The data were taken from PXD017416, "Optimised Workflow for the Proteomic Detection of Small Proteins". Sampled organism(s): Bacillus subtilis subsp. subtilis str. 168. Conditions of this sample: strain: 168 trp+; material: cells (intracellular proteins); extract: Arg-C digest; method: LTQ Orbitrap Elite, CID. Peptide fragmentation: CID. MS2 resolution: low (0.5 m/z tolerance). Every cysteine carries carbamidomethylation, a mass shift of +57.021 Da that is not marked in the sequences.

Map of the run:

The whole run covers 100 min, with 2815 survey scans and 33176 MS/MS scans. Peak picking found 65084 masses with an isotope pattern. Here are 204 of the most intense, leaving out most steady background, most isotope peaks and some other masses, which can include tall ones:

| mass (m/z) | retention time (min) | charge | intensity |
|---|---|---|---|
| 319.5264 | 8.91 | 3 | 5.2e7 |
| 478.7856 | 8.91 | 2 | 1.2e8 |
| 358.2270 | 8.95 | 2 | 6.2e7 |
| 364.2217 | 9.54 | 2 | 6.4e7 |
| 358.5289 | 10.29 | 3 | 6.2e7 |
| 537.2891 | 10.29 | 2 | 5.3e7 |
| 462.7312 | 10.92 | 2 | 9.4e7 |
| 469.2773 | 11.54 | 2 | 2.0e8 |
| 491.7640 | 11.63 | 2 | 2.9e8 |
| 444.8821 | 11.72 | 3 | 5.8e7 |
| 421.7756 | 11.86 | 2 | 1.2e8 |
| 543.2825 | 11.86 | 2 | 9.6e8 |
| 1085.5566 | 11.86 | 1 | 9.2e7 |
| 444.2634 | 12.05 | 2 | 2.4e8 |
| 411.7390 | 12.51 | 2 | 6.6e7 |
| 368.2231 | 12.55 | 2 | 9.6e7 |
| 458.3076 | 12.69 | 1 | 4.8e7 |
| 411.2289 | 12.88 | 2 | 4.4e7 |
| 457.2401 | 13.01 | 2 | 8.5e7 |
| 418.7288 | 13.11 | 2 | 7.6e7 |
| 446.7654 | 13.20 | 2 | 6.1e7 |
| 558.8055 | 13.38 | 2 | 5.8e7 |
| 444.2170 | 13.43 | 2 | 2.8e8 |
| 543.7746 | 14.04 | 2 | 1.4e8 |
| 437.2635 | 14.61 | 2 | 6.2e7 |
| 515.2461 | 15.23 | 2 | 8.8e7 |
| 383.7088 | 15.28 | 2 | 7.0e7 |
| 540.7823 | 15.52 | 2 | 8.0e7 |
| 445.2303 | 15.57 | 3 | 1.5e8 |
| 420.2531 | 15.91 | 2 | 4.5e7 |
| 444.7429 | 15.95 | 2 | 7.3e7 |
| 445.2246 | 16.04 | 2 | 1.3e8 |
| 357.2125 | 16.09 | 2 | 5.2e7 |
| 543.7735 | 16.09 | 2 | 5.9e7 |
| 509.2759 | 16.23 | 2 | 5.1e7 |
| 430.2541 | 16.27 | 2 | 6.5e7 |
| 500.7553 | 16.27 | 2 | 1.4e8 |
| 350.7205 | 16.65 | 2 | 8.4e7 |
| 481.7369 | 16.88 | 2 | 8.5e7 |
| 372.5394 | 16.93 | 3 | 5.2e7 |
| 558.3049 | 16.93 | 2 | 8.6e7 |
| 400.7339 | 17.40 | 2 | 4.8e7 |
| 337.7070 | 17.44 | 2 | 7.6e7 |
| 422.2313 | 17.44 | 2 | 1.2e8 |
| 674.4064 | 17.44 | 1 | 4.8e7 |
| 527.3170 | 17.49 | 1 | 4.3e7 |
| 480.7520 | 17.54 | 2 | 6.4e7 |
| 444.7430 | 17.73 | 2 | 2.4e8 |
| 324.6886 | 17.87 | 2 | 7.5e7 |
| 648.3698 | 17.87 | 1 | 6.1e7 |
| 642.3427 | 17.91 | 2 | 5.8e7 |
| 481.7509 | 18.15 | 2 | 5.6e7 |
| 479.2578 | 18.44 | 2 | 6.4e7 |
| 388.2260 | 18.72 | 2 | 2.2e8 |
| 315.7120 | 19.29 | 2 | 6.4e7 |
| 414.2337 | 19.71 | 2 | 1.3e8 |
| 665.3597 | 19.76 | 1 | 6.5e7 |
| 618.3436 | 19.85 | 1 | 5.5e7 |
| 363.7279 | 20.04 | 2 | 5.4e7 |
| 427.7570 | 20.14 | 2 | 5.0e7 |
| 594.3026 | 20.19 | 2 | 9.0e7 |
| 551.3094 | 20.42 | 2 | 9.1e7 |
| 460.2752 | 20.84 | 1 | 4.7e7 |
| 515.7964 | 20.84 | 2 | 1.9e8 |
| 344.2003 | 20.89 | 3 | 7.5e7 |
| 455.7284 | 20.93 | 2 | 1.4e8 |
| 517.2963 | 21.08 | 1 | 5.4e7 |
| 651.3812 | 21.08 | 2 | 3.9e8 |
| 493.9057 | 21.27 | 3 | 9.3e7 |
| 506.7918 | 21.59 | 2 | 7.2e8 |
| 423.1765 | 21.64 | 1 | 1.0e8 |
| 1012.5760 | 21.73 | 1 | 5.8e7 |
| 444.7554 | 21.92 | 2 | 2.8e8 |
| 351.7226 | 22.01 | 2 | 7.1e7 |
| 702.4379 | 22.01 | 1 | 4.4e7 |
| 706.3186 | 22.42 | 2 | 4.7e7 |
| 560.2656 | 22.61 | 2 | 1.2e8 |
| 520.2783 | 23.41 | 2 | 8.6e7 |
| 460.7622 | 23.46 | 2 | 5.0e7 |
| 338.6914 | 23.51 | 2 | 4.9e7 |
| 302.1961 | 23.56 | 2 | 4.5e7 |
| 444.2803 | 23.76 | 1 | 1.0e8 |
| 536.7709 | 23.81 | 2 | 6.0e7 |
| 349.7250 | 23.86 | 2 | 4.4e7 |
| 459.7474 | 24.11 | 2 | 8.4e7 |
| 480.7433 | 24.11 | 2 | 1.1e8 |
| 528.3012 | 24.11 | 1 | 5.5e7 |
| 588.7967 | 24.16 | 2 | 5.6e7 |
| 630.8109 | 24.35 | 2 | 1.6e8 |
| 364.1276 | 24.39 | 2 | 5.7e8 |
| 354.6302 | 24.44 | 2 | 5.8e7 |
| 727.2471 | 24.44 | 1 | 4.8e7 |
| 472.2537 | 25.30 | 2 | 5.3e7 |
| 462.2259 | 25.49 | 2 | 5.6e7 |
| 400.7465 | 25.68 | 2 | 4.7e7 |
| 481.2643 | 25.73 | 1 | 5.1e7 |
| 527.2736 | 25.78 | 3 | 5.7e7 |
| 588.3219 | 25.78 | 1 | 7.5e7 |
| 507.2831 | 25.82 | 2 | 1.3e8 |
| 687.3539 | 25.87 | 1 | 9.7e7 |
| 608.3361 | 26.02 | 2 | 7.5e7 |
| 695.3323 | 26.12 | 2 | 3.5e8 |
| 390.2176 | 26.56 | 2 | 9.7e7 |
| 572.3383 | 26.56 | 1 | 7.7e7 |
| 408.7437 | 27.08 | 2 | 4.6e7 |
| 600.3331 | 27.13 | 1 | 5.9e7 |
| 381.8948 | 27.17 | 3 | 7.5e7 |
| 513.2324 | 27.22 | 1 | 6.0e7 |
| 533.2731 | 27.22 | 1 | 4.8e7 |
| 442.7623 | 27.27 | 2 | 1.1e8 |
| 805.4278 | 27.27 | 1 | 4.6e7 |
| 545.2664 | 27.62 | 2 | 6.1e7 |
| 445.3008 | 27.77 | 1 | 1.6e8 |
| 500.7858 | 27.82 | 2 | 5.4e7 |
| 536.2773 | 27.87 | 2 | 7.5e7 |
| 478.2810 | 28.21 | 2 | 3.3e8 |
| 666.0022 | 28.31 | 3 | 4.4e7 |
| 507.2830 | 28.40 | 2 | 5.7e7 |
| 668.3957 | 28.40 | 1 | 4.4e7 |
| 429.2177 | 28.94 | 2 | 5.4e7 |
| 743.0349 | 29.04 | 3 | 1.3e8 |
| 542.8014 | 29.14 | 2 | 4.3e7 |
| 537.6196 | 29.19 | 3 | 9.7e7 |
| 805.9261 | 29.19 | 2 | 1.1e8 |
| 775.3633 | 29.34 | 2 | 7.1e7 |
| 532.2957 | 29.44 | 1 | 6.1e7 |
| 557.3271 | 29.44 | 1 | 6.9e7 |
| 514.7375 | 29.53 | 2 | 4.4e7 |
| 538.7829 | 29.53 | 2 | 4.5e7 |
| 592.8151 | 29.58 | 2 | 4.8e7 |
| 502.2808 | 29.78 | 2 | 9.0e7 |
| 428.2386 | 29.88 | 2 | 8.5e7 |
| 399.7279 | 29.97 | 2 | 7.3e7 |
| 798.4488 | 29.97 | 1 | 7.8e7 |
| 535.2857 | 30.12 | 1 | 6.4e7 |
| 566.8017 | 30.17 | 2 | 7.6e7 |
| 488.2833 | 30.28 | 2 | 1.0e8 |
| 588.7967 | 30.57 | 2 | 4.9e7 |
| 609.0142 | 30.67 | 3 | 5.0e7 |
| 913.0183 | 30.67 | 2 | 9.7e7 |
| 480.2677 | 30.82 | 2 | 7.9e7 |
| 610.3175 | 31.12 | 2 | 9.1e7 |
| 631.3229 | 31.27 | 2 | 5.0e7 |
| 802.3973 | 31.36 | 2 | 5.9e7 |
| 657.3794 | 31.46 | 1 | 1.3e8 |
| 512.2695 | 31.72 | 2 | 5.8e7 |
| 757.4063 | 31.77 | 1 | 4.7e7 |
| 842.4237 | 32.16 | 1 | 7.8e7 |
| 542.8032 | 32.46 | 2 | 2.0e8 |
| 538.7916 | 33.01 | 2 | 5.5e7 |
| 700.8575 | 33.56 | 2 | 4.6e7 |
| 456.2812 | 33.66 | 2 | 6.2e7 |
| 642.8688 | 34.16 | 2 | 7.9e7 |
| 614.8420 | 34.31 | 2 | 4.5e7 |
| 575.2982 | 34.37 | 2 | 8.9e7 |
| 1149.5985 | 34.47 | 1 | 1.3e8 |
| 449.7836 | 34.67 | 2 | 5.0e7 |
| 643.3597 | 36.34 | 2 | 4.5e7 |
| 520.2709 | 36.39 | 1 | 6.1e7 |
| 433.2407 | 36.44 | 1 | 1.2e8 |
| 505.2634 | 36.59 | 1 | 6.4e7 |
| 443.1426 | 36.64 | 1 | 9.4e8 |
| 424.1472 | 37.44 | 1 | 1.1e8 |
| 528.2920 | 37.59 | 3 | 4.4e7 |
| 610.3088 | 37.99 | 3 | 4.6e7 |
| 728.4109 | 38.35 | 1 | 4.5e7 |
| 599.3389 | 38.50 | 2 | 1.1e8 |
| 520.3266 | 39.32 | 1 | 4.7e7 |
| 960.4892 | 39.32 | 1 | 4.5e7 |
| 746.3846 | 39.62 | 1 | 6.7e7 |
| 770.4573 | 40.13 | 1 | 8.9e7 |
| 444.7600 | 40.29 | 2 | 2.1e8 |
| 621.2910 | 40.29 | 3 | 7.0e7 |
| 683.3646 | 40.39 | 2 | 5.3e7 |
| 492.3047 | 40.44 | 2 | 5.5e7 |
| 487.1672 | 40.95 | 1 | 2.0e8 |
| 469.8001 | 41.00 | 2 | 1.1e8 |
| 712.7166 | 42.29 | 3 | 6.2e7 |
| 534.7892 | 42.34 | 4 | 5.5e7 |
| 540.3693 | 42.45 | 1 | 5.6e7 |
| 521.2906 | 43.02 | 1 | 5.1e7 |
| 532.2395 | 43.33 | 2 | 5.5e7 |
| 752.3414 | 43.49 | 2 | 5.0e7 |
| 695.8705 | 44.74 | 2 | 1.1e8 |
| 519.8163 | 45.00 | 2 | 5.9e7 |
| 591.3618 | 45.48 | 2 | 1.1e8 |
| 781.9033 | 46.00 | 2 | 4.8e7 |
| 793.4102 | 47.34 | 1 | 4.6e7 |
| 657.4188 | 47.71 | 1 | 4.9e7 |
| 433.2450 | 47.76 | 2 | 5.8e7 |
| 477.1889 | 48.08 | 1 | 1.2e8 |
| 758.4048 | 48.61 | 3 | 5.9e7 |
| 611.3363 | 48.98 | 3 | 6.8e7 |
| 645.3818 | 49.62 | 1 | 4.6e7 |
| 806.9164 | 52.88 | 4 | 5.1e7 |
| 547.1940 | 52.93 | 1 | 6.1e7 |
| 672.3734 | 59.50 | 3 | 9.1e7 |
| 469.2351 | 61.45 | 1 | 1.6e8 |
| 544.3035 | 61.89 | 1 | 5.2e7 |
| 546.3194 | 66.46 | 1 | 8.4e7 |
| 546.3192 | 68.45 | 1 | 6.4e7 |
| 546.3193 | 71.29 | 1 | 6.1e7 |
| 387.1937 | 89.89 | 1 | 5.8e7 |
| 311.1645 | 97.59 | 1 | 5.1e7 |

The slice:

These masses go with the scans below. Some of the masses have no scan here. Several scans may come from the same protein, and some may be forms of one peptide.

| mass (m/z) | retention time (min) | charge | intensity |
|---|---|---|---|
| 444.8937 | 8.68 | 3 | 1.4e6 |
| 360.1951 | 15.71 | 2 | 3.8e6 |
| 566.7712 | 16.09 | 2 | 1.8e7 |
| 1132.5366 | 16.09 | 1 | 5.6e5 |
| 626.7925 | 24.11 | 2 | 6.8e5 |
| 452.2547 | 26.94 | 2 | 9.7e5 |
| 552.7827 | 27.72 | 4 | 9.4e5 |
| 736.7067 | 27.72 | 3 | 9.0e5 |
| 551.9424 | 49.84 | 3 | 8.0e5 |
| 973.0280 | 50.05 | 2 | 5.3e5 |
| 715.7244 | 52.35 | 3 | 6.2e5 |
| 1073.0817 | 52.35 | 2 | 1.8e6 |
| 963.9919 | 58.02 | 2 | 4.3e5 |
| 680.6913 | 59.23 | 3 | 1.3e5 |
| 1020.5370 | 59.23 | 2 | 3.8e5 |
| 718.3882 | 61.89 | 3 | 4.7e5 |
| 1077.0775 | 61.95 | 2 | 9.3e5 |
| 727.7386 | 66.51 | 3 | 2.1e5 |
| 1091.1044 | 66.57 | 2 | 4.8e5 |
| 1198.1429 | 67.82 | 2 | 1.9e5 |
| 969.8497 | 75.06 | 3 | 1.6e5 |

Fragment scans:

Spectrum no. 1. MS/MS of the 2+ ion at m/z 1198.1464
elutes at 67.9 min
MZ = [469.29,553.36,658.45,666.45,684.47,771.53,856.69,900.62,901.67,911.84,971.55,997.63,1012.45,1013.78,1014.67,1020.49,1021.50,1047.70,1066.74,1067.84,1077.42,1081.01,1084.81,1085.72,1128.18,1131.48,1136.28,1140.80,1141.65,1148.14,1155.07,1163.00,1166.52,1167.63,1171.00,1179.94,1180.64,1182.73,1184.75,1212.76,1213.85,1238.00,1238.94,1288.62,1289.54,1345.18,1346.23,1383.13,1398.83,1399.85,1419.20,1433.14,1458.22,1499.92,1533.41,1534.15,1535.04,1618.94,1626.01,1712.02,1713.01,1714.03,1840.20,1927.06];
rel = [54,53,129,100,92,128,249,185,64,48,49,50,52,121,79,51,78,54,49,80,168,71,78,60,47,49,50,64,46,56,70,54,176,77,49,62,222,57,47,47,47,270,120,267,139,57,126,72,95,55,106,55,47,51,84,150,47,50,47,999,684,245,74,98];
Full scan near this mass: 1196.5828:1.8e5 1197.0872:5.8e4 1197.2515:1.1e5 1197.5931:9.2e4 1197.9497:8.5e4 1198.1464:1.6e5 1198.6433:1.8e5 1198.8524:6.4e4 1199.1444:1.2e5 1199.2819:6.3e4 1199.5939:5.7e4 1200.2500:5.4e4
Suggested sequence: ELLLSQPDTGEQALEIAEALVR (confidence 99%)
Protein: Protein RecA (recA, P16971)
Peak labels: b4 469.29 | y6 658.45 | b6-H2O 666.45 | b6 684.47 | y7 771.53 | y16(2+) 856.69 | y8 900.62 | y8 13C 901.67 | b9 997.63 | y9 1013.78 | y9 13C 1014.67 | y10-H2O 1066.74 | y20(2+) 1077.42 | y10 1084.81 | y10 13C 1085.72 | y11 1212.76 | y13 1398.83 | y13 13C 1399.85 | y14 1499.92 | y16 1712.02 | y16 13C 1713.01 | y18 1927.06

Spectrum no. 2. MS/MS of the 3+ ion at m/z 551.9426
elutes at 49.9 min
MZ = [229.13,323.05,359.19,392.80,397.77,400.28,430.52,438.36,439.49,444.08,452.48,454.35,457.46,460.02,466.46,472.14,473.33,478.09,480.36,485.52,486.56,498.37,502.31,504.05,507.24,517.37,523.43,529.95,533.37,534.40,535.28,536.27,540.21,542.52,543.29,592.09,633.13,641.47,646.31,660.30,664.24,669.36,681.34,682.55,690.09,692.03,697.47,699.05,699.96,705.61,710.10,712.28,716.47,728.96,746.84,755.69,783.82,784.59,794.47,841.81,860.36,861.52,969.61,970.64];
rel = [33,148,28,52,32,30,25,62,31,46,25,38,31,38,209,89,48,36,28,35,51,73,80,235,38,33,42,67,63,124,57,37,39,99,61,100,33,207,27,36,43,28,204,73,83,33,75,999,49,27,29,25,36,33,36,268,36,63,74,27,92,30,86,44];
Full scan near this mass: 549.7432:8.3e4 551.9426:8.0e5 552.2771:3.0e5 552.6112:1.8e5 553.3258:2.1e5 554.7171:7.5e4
Suggested sequence: SGIDVKEMLENFSGK (confidence 99%)
Protein: Flotillin-like protein FloT (floT, O32076)
Peak labels: y7(2+) 397.77 | y4 438.36 | y12(3+) 466.46 | b5 472.14 | y13(3+) 504.05 | y5-H2O 534.40 | y10(2+) 592.09 | y11(2+) 641.47 | y6 681.34 | y12-H2O(2+) 690.09 | y12(2+) 699.05 | y13(2+) 755.69 | y7 794.47 | b8 860.36 | b8 13C 861.52

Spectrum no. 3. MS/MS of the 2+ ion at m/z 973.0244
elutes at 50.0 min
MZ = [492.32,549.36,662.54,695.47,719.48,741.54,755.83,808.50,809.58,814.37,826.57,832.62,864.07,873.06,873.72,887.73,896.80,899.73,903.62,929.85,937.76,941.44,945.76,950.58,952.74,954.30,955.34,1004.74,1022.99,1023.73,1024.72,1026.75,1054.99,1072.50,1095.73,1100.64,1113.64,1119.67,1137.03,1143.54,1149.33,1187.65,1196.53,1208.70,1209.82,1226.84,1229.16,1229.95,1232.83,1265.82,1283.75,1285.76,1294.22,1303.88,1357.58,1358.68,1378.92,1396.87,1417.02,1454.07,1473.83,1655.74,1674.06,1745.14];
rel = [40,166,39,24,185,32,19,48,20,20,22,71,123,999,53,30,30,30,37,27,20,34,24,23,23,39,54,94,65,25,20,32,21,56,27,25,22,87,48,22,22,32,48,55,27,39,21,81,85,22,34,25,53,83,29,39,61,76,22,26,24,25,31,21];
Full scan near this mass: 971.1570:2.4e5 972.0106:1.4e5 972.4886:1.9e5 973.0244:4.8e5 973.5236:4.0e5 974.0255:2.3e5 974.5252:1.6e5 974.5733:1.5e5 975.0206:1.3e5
Suggested sequence: TVPSGSLALDTALGIGGYPR (confidence 99%)
Protein: Protein RecA (recA, P16971)
Peak labels: y4 492.32 | y5 549.36 | y6 662.54 | b8-H2O 695.47 | y7 719.48 | b9-H2O 808.50 | b9 826.57 | y8 832.62 | y18-H2O(2+) 864.07 | y18(2+) 873.06 | y9 903.62 | y10 1004.74 | b12-H2O 1095.73 | b12 1113.64 | y11 1119.67 | b13-H2O 1208.70 | b13-H2O 13C 1209.82 | b13 1226.84 | y12 1232.83 | b14-H2O 1265.82 | b14 1283.75 | y13-H2O 1285.76 | y13 1303.88 | b15-H2O 1378.92 | b15 1396.87 | y14 1417.02 | b18 1674.06 | y18 1745.14

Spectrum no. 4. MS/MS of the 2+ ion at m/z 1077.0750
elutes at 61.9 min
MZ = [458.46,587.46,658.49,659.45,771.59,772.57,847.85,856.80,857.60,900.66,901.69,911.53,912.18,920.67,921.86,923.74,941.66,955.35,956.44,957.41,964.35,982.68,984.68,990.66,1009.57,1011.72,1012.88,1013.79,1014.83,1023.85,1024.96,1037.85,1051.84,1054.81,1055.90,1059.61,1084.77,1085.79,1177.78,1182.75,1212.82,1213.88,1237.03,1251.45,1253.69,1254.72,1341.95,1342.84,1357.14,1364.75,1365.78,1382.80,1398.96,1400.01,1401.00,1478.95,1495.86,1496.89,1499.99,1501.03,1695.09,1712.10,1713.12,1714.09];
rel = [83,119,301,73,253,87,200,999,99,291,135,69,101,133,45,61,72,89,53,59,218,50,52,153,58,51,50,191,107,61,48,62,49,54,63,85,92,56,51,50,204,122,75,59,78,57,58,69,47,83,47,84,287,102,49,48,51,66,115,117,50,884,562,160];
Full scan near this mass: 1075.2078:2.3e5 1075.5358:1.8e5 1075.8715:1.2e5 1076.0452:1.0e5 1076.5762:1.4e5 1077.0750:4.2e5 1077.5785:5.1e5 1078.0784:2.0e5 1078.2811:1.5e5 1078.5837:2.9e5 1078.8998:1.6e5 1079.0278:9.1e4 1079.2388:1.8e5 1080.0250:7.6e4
Relative to scan 1, the neutral mass is about 242.14 Da lighter. Recurring here: that scan's y8, y9, y10, y11, y13, y14, y16 and y16(2+).
Suggested sequence: LLSQPDTGEQALEIAEALVR (confidence 99%)
Protein: Protein RecA (recA, P16971)
Peak labels: y4 458.46 | y5 587.46 | y6 658.49 | y6 13C 659.45 | y7 771.59 | y7 13C 772.57 | y16(2+) 856.80 | y8 900.66 | y8 13C 901.69 | y17(2+) 920.67 | b9 941.66 | y18-H2O(2+) 955.35 | y18(2+) 964.35 | y19-H2O(2+) 1011.72 | y9 1013.79 | y9 13C 1014.83 | y10 1084.77 | y10 13C 1085.79 | y11 1212.82 | y11 13C 1213.88 | b12 1253.69 | b12 13C 1254.72 | y12 1341.95 | b13-H2O 1364.75 | b13 1382.80 | y13 1398.96 | y13 13C 1400.01 | b14-NH3 1478.95 | b14 1495.86 | y14 1499.99 | y14 13C 1501.03 | y16-NH3 1695.09 | y16 1712.10 | y16 13C 1713.12

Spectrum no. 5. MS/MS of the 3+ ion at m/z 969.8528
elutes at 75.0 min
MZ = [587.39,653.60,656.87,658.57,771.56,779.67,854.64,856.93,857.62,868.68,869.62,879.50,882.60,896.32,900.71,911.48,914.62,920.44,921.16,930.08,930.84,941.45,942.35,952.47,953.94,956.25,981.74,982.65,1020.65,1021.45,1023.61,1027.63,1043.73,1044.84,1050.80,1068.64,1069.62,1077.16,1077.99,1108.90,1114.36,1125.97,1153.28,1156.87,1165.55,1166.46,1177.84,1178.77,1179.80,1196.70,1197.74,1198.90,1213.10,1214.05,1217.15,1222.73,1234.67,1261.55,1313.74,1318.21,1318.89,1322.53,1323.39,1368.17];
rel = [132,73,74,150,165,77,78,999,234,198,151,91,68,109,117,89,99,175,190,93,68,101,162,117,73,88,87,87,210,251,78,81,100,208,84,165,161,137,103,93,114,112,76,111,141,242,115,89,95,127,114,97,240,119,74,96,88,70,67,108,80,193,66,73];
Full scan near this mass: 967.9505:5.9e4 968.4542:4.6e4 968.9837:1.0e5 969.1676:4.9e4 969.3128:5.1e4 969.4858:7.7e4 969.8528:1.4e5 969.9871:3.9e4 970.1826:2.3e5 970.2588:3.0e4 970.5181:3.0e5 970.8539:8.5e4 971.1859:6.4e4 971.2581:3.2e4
Against scan 1, the neutral mass is about 512.26 Da heavier. Recurring here: that scan's y6, y7, y8, y16(2+) and y20(2+). Shifted by that mass: scan 1's b4 to 981.74 (b9 here), b6 to 1196.70 (b11 here).
Suggested sequence: GVNIEELLLSQPDTGEQALEIAEALVR (confidence 90%)
Protein: Protein RecA (recA, P16971)
Peak labels: y5 587.39 | y6 658.57 | y7 771.56 | y16(2+) 856.93 | b8 868.68 | y8-H2O 882.60 | y8 900.71 | y17(2+) 920.44 | b9 981.74 | y19(2+) 1020.65 | b10-H2O 1050.80 | b10 1068.64 | y20(2+) 1077.16 | b21(2+) 1125.97 | b11-NH3 1179.80 | b11 1196.70 | b11 13C 1197.74 | b24(2+) 1261.55

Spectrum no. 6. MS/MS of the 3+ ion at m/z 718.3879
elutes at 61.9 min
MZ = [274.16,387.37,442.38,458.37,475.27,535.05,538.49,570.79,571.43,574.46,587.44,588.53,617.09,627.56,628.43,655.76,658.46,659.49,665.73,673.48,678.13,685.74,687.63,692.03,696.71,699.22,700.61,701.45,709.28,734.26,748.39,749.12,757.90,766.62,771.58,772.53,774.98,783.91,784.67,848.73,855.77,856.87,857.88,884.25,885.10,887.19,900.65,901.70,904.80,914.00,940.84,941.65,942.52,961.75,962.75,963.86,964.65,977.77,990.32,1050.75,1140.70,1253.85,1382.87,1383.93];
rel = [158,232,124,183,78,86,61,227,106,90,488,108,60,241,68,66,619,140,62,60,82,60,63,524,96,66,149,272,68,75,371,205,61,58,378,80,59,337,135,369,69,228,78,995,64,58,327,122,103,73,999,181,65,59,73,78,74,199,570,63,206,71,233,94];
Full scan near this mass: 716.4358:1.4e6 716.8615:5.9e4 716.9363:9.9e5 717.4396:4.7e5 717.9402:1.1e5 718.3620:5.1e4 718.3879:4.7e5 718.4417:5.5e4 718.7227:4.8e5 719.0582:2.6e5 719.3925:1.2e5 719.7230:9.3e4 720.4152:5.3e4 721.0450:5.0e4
The same neutral mass as scan 4, in a different charge state and at about the same time. Shared peaks include scan 4's b12, b13, y4, y5, y6, y7, y8 and y16(2+).
Suggested sequence: LLSQPDTGEQALEIAEALVR (confidence 99%)
Protein: Protein RecA (recA, P16971)
Peak labels: y2 274.16 | y3 387.37 | b4 442.38 | y4 458.37 | b11(2+) 570.79 | y5 587.44 | y5 13C 588.53 | b12(2+) 627.56 | y6 658.46 | y6 13C 659.49 | b13(2+) 692.03 | b14(2+) 748.39 | y7 771.58 | y7 13C 772.53 | b15-H2O(2+) 774.98 | b15(2+) 783.91 | b16(2+) 848.73 | y16(2+) 856.87 | b17(2+) 884.25 | y8 900.65 | y8 13C 901.70 | b18(2+) 940.84 | b19(2+) 990.32 | b11 1140.70 | b12 1253.85 | b13 1382.87 | b13 13C 1383.93

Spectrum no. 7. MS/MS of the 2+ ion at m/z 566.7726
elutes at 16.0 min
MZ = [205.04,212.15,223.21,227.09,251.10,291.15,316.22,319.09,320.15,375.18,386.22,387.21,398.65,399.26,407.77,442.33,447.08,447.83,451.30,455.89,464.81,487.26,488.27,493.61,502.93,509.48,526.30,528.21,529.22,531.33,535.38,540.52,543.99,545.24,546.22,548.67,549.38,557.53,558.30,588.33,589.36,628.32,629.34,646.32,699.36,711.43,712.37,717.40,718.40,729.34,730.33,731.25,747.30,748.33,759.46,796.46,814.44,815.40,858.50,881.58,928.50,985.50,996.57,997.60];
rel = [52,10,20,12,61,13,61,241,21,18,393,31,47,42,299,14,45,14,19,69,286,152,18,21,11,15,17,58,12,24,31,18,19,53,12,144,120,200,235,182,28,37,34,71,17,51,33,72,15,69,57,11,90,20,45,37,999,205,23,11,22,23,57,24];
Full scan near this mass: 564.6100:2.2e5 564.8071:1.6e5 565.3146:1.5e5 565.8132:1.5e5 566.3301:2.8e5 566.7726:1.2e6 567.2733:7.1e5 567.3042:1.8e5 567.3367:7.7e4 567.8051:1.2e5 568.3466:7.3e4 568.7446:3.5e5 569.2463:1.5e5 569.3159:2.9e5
Suggested sequence: FGNPETTPGGR (confidence 99%)
Protein: Protein RecA (recA, P16971)
Peak labels: b2 205.04 | b3 319.09 | y4 386.22 | y4 13C 387.21 | b4-NH3 399.26 | y8(2+) 407.77 | y9(2+) 464.81 | y5 487.26 | y5 13C 488.27 | b5-NH3 528.21 | b5-NH3 13C 529.22 | b5 545.24 | b5 13C 546.22 | p-H2O(2+) 557.53 | y6 588.33 | y6 13C 589.36 | b6-H2O 628.32 | b6 646.32 | y7 717.40 | y7 13C 718.40 | b7-H2O 729.34 | b7 747.30 | b7 13C 748.33 | y8-H2O 796.46 | y8 814.44 | y8 13C 815.40 | y9 928.50 | y10 985.50

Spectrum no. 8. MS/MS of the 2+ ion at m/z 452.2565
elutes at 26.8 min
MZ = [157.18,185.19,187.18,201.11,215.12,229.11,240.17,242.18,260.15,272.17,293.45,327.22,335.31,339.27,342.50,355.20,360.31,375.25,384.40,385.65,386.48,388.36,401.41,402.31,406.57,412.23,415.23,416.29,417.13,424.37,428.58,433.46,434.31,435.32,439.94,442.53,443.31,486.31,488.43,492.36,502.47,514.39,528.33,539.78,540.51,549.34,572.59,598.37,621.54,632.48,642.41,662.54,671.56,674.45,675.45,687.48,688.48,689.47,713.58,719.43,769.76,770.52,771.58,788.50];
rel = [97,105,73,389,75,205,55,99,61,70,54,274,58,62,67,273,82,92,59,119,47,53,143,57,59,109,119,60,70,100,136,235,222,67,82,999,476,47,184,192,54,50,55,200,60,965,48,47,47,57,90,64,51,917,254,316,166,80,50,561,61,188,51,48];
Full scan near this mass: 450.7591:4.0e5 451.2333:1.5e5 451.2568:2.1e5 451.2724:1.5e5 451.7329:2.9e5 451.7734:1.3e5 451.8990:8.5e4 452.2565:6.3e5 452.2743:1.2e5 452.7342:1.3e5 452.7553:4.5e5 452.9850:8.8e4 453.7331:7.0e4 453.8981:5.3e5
Relative to scan 3, the neutral mass is about 1041.54 Da lighter. Recurring here: scan 3's y4, y5, y6 and y7. Shifted by that mass: that scan's b13 to 185.19 (b2 here), b14 to 242.18 (b3 here), b15 to 355.20 (b4 here), b18 to 632.48 (b7 here).
Suggested sequence: ALGIGGYPR (confidence 99%)
Protein: Protein RecA (recA, P16971)
Peak labels: a2 or y1-H2O 157.18 | b2 185.19 | b3 242.18 | y2 272.17 | b4 355.20 | y7(2+) 360.31 | b5 412.23 | y3 435.32 | y4 492.36 | y5 549.34 | b7 632.48 | y6 662.54 | y7 719.43

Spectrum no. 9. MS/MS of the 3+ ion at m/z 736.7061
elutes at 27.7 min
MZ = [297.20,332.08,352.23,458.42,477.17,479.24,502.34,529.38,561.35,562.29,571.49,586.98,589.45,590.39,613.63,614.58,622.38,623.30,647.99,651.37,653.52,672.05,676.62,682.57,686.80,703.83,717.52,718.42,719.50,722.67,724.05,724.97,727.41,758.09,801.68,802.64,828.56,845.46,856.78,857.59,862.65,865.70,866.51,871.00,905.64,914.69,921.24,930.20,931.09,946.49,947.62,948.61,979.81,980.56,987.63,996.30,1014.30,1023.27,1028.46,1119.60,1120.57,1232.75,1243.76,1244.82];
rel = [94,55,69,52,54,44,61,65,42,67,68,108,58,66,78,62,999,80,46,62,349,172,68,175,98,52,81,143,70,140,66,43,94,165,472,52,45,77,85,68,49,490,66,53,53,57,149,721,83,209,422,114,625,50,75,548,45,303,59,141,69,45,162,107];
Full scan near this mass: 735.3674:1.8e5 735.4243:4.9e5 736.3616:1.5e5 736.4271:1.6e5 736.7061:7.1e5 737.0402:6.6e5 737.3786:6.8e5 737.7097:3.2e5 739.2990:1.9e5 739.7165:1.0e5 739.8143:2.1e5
Suggested sequence: YSVEQSAAAEKAKQLAEADAK (confidence 99%)
Protein: Flotillin-like protein FloT (floT, O32076)
Peak labels: b3-H2O 332.08 | b4 479.24 | y11(2+) 586.98 | y12(2+) 651.37 | y19(3+) 653.52 | b13(2+) or y20(3+) 682.57 | y13(2+) 686.80 | y7 717.52 | y14(2+) 722.67 | y15(2+) 758.09 | y16(2+) 801.68 | y8 845.46 | y17-H2O(2+) or y17-NH3(2+) 856.78 | y17(2+) 865.70 | y18-H2O(2+) 921.24 | y18(2+) 930.20 | y19(2+) 979.81 | b19(2+) 996.30 | y20(2+) 1023.27

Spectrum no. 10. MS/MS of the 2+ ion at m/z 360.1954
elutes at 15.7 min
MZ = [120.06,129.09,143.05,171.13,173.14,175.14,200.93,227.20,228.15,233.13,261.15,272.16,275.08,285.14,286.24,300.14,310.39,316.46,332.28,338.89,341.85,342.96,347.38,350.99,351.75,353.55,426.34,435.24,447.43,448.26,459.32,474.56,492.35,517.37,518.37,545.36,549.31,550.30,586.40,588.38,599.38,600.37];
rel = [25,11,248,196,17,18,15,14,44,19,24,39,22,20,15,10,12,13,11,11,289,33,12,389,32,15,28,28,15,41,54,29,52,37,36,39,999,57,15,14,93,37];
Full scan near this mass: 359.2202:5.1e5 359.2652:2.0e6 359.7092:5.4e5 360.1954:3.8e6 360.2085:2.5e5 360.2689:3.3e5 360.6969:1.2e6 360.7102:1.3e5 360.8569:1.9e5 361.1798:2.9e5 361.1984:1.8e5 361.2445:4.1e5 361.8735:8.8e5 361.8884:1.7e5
Against scan 8, this peptide measures about 184.12 Da lighter. The peaks in common include scan 8's y2, y3, y4 and y5. Moved by the same mass: scan 8's b4 to 171.13 (b2 here), b5 to 228.15 (b3 here), b7 to 448.26 (b5 here).
Suggested sequence: GIGGYPR (confidence 98%)
Protein: Protein RecA (recA, P16971)
Peak labels: a2 143.05 | b2 171.13 | b3 228.15 | y2 272.16 | p-H2O(2+) 350.99 | y3 435.24 | b5 448.26 | y4 492.35 | a6 517.37 | b6 545.36 | y5 549.31 | y5 13C 550.30

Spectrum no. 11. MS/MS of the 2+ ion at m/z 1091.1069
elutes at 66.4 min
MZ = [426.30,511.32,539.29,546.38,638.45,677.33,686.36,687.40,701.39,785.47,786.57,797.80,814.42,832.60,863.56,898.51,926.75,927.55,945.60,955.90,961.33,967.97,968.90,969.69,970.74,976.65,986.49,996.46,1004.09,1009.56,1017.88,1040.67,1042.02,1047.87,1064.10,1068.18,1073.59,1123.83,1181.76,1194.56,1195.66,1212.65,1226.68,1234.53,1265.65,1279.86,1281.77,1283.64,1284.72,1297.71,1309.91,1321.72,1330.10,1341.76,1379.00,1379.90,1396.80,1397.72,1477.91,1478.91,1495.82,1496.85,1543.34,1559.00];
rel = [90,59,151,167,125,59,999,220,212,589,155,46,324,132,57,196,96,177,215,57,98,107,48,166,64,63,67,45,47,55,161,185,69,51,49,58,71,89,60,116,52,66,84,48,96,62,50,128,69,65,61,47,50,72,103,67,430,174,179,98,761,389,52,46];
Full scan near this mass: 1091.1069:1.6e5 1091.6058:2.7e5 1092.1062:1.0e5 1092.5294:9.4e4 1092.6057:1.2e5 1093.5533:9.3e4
Suggested sequence: SGAVDIVVVDSVAALVPKAEIE (confidence 90%)
Protein: Protein RecA (recA, P16971)
Peak labels: y6 686.36 | y6 13C 687.40 | y7 785.47 | y7 13C 786.57 | y8 898.51 | a10 927.55 | b20(2+) 961.33 | y9 969.69 | y9 13C 970.74 | b21(2+) 1017.88 | y10 1040.67 | b13-H2O 1194.56 | b13 1212.65 | y12 1226.68 | b14-H2O 1265.65 | b14 1283.64 | b14 13C 1284.72 | y13 1341.76 | b15 1396.80 | b15 13C 1397.72 | b16-H2O 1477.91 | b16-H2O 13C 1478.91 | b16 1495.82 | b16 13C 1496.85

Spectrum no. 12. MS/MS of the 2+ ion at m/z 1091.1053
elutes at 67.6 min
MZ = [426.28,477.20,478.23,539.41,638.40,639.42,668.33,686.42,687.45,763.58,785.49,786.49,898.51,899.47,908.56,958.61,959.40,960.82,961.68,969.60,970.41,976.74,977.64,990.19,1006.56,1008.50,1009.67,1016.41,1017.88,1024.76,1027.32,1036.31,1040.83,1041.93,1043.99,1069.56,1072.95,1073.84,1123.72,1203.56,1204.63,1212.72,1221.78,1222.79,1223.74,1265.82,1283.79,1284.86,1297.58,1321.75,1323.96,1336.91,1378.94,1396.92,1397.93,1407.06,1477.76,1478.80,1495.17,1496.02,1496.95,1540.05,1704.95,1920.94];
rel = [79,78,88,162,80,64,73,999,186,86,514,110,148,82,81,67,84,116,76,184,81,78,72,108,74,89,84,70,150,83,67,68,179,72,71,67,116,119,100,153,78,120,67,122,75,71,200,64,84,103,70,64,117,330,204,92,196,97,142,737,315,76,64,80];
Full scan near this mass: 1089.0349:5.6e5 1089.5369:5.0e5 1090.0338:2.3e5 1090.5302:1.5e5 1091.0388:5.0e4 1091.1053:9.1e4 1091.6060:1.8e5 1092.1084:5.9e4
The same precursor as scan 11. Recurring here: that scan's b15, b16, b21(2+), y6, y7, y8, y9 and y10.
Suggested sequence: SGAVDIVVVDSVAALVPKAEIE (confidence 90%)
Protein: Protein RecA (recA, P16971)
Peak labels: y6-H2O 668.33 | y6 686.42 | y6 13C 687.45 | y7 785.49 | y7 13C 786.49 | y8 898.51 | y8 13C 899.47 | y9 969.60 | y9 13C 970.41 | b21(2+) 1017.88 | y10 1040.83 | y10 13C 1041.93 | b12-H2O 1123.72 | b13 1212.72 | b14-H2O 1265.82 | b14 1283.79 | b14 13C 1284.86 | b15 1396.92 | b15 13C 1397.93 | b16 1496.02 | b16 13C 1496.95 | y15 1540.05

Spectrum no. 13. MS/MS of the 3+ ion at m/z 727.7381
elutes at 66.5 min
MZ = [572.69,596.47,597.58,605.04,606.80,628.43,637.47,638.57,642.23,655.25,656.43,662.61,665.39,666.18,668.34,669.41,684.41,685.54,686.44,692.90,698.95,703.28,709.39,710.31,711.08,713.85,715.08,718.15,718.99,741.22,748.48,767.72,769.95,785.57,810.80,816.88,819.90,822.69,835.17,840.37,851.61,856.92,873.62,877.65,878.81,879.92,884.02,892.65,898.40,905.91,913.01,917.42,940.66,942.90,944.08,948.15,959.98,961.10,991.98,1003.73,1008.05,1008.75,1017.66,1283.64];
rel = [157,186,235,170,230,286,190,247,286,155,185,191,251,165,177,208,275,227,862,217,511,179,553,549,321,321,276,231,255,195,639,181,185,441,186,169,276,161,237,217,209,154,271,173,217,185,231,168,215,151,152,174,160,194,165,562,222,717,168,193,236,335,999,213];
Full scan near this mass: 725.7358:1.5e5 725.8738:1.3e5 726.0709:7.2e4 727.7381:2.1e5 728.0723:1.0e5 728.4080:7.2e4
The same neutral mass as scan 12, at another charge. Recurring here: scan 12's b14, b21(2+), y6, y7 and y8.
Suggested sequence: SGAVDIVVVDSVAALVPKAEIE (confidence 90%)
Protein: Protein RecA (recA, P16971)
Peak labels: b13(2+) 606.80 | y6-NH3 669.41 | y6 686.44 | b15(2+) 698.95 | b16(2+) 748.48 | y7 785.57 | y8 898.40 | b20(2+) 961.10 | b21-H2O(2+) 1008.75 | b21(2+) 1017.66 | b14 1283.64

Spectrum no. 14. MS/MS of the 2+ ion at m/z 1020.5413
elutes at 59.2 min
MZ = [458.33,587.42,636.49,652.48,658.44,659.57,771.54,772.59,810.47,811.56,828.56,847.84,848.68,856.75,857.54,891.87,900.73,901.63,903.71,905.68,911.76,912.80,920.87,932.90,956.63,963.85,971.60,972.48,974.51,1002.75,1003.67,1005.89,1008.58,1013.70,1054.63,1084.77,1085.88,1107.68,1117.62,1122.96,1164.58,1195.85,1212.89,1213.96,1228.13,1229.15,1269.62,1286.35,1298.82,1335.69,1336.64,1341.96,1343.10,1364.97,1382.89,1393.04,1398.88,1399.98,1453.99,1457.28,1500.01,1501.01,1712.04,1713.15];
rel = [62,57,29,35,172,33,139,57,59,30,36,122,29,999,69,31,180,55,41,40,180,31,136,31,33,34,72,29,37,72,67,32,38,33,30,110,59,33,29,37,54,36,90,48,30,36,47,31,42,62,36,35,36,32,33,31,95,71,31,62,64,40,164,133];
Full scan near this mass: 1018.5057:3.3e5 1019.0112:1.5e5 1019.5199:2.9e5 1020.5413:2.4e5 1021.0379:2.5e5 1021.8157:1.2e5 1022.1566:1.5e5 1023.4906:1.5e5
Against scan 4, the neutral mass is about 113.07 Da lighter. Recurring here: scan 4's y10, y11, y12, y13, y14, y16, y16(2+) and y17(2+). Moved by the same mass: scan 4's b9 to 828.56 (b8 here), b13 to 1269.62 (b12 here), b14 to 1382.89 (b13 here).
Suggested sequence: LSQPDTGEQALEIAEALVR (confidence 99%)
Protein: Protein RecA (recA, P16971)
Peak labels: y4 458.33 | y5 587.42 | y6 658.44 | y6 13C 659.57 | y7 771.54 | y7 13C 772.59 | b8-H2O 810.47 | b8 828.56 | y16-H2O(2+) 847.84 | y16(2+) 856.75 | y8 900.73 | y8 13C 901.63 | y17-H2O(2+) 911.76 | y17(2+) 920.87 | b9 956.63 | y9 1013.70 | y10 1084.77 | y10 13C 1085.88 | y11-NH3 1195.85 | y11 1212.89 | y11 13C 1213.96 | b12 1269.62 | y12 1341.96 | y12 13C 1343.10 | b13 1382.89 | y13 1398.88 | y13 13C 1399.98 | b14 1453.99 | y14 1500.01 | y14 13C 1501.01 | y16 1712.04 | y16 13C 1713.15

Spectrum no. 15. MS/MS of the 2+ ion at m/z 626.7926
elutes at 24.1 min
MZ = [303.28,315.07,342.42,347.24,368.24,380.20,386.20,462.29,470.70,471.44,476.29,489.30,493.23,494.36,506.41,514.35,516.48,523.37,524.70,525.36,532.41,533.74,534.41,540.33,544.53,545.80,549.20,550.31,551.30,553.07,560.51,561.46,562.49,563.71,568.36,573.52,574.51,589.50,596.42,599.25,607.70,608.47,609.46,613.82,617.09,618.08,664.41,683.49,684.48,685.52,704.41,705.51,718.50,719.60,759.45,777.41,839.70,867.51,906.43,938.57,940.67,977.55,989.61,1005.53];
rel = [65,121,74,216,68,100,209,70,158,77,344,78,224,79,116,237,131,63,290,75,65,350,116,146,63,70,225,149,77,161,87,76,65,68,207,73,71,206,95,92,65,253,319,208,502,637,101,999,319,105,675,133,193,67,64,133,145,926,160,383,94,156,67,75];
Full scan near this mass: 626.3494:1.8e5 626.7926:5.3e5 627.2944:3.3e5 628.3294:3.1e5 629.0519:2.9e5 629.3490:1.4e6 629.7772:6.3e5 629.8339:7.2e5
Suggested sequence: ADQAYDLETAR (confidence 99%)
Protein: Flotillin-like protein FloT (floT, O32076)
Peak labels: b3 315.07 | y3 347.24 | b4-H2O 368.24 | b4 386.20 | y4 476.29 | y9(2+) 533.74 | b5 549.20 | y5 589.50 | p-H2O(2+) 618.08 | b6 664.41 | y6 704.41 | y6 13C 705.51 | b7-H2O 759.45 | b7 777.41 | y7 867.51 | b8 906.43 | y8 938.57 | b9-H2O 989.61

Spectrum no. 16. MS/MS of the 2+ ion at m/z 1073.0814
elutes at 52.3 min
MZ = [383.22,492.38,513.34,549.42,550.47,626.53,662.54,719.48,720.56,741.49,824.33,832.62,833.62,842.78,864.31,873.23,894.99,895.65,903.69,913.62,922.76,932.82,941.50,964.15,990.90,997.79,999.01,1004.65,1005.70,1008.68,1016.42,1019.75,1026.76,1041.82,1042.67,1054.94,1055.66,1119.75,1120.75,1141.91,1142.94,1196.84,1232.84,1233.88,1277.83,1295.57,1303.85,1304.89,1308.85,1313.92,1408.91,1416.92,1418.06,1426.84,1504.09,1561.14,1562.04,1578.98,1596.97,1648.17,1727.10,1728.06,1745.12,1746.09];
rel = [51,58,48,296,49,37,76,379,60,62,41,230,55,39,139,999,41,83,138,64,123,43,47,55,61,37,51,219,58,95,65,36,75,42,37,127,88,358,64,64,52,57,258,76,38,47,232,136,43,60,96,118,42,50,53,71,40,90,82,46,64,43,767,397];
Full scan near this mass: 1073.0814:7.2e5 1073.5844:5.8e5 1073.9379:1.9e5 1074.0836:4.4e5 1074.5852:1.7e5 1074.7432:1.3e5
Against scan 3, the neutral mass is about 200.11 Da heavier. Recurring here: that scan's y9, y10, y11, y12, y13, y14, y18 and y18(2+). Shifted by that mass: that scan's b9 to 1026.76 (b11 here), b12 to 1313.92 (b14 here), b13 to 1426.84 (b15 here), b15 to 1596.97 (b17 here).
Suggested sequence: ISTVPSGSLALDTALGIGGYPR (confidence 99%)
Protein: Protein RecA (recA, P16971)
Peak labels: b4-H2O 383.22 | y4 492.38 | y5 549.42 | y5 13C 550.47 | y6 662.54 | y7 719.48 | y7 13C 720.56 | y8 832.62 | y8 13C 833.62 | y18-H2O(2+) 864.31 | y18(2+) 873.23 | b10-H2O 895.65 | y9 903.69 | b10 913.62 | y19(2+) 922.76 | y20-H2O(2+) 964.15 | y10 1004.65 | y10 13C 1005.70 | b11-H2O 1008.68 | b11 1026.76 | y11 1119.75 | y11 13C 1120.75 | y12 1232.84 | y12 13C 1233.88 | y13 1303.85 | y13 13C 1304.89 | b14 1313.92 | b15-H2O 1408.91 | y14 1416.92 | y14 13C 1418.06 | b15 1426.84 | y15 1504.09 | b17-H2O 1578.98 | b17 1596.97 | y18-H2O 1727.10 | y18 1745.12 | y18 13C 1746.09

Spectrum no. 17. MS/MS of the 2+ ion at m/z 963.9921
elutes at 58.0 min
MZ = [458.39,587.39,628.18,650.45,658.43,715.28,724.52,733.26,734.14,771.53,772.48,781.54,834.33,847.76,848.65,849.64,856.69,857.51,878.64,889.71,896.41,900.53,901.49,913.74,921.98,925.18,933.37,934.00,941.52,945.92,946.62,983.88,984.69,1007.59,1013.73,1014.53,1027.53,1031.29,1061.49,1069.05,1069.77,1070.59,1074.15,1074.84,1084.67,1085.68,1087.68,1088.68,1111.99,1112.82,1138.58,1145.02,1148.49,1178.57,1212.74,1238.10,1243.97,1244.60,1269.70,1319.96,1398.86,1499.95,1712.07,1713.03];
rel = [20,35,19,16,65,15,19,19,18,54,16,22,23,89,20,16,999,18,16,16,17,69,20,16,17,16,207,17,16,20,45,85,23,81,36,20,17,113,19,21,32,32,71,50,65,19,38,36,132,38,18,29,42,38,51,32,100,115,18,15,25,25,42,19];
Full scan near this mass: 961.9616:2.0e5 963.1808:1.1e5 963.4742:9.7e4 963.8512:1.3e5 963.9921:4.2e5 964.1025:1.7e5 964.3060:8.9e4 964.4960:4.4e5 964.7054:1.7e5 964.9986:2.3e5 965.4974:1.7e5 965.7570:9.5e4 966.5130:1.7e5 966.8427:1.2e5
Against scan 14, this peptide measures about 113.10 Da lighter. Shared peaks include scan 14's y8, y9, y10, y11, y13, y14, y16 and y16(2+).
Suggested sequence: SQPDTGEQALEIAEALVR (confidence 99%)
Protein: Protein RecA (recA, P16971)
Peak labels: y4 458.39 | y5 587.39 | y6 658.43 | y7 771.53 | y7 13C 772.48 | y16-H2O(2+) 847.76 | y16(2+) 856.69 | b9-H2O 896.41 | y8 900.53 | y8 13C 901.49 | y9 1013.73 | y9 13C 1014.53 | b10 1027.53 | y10 1084.67 | y10 13C 1085.68 | b11-H2O 1138.58 | y11 1212.74 | y13 1398.86 | y14 1499.95 | y16 1712.07 | y16 13C 1713.03

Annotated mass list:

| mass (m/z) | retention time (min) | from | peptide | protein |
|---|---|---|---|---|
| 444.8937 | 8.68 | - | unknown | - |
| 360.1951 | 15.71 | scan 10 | GIGGYPR | recA |
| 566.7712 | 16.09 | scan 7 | FGNPETTPGGR | recA |
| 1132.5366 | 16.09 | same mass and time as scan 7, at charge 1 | FGNPETTPGGR | recA |
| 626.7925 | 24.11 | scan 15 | ADQAYDLETAR | floT |
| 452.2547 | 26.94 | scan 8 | ALGIGGYPR | recA |
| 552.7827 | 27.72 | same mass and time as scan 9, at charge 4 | YSVEQSAAAEKAKQLAEADAK | floT |
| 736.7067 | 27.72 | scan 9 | YSVEQSAAAEKAKQLAEADAK | floT |
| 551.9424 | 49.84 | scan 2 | SGIDVKEMLENFSGK | floT |
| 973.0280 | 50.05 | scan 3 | TVPSGSLALDTALGIGGYPR | recA |
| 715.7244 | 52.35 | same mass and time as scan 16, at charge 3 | ISTVPSGSLALDTALGIGGYPR | recA |
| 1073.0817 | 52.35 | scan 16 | ISTVPSGSLALDTALGIGGYPR | recA |
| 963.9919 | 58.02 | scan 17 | SQPDTGEQALEIAEALVR | recA |
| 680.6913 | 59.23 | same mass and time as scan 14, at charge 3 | LSQPDTGEQALEIAEALVR | recA |
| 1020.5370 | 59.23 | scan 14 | LSQPDTGEQALEIAEALVR | recA |
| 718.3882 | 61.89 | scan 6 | LLSQPDTGEQALEIAEALVR | recA |
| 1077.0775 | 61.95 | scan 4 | LLSQPDTGEQALEIAEALVR | recA |
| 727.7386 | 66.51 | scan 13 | SGAVDIVVVDSVAALVPKAEIE | recA |
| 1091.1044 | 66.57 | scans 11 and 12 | SGAVDIVVVDSVAALVPKAEIE | recA |
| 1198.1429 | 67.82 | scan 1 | ELLLSQPDTGEQALEIAEALVR | recA |
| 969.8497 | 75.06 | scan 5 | GVNIEELLLSQPDTGEQALEIAEALVR | recA |

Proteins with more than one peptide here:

- Scans 1, 3, 4, 5, 6, 7, 8, 10, 11, 12, 13, 14, 16 and 17: 11 peptides of Protein RecA (recA, P16971). These scans cover residues 35-56, 106-154 and 201-211 of its 348 residues.
- Scans 2, 9 and 15: 3 peptides of Flotillin-like protein FloT (floT, O32076). These scans cover residues 269-279, 327-347 and 471-485 of its 509 residues.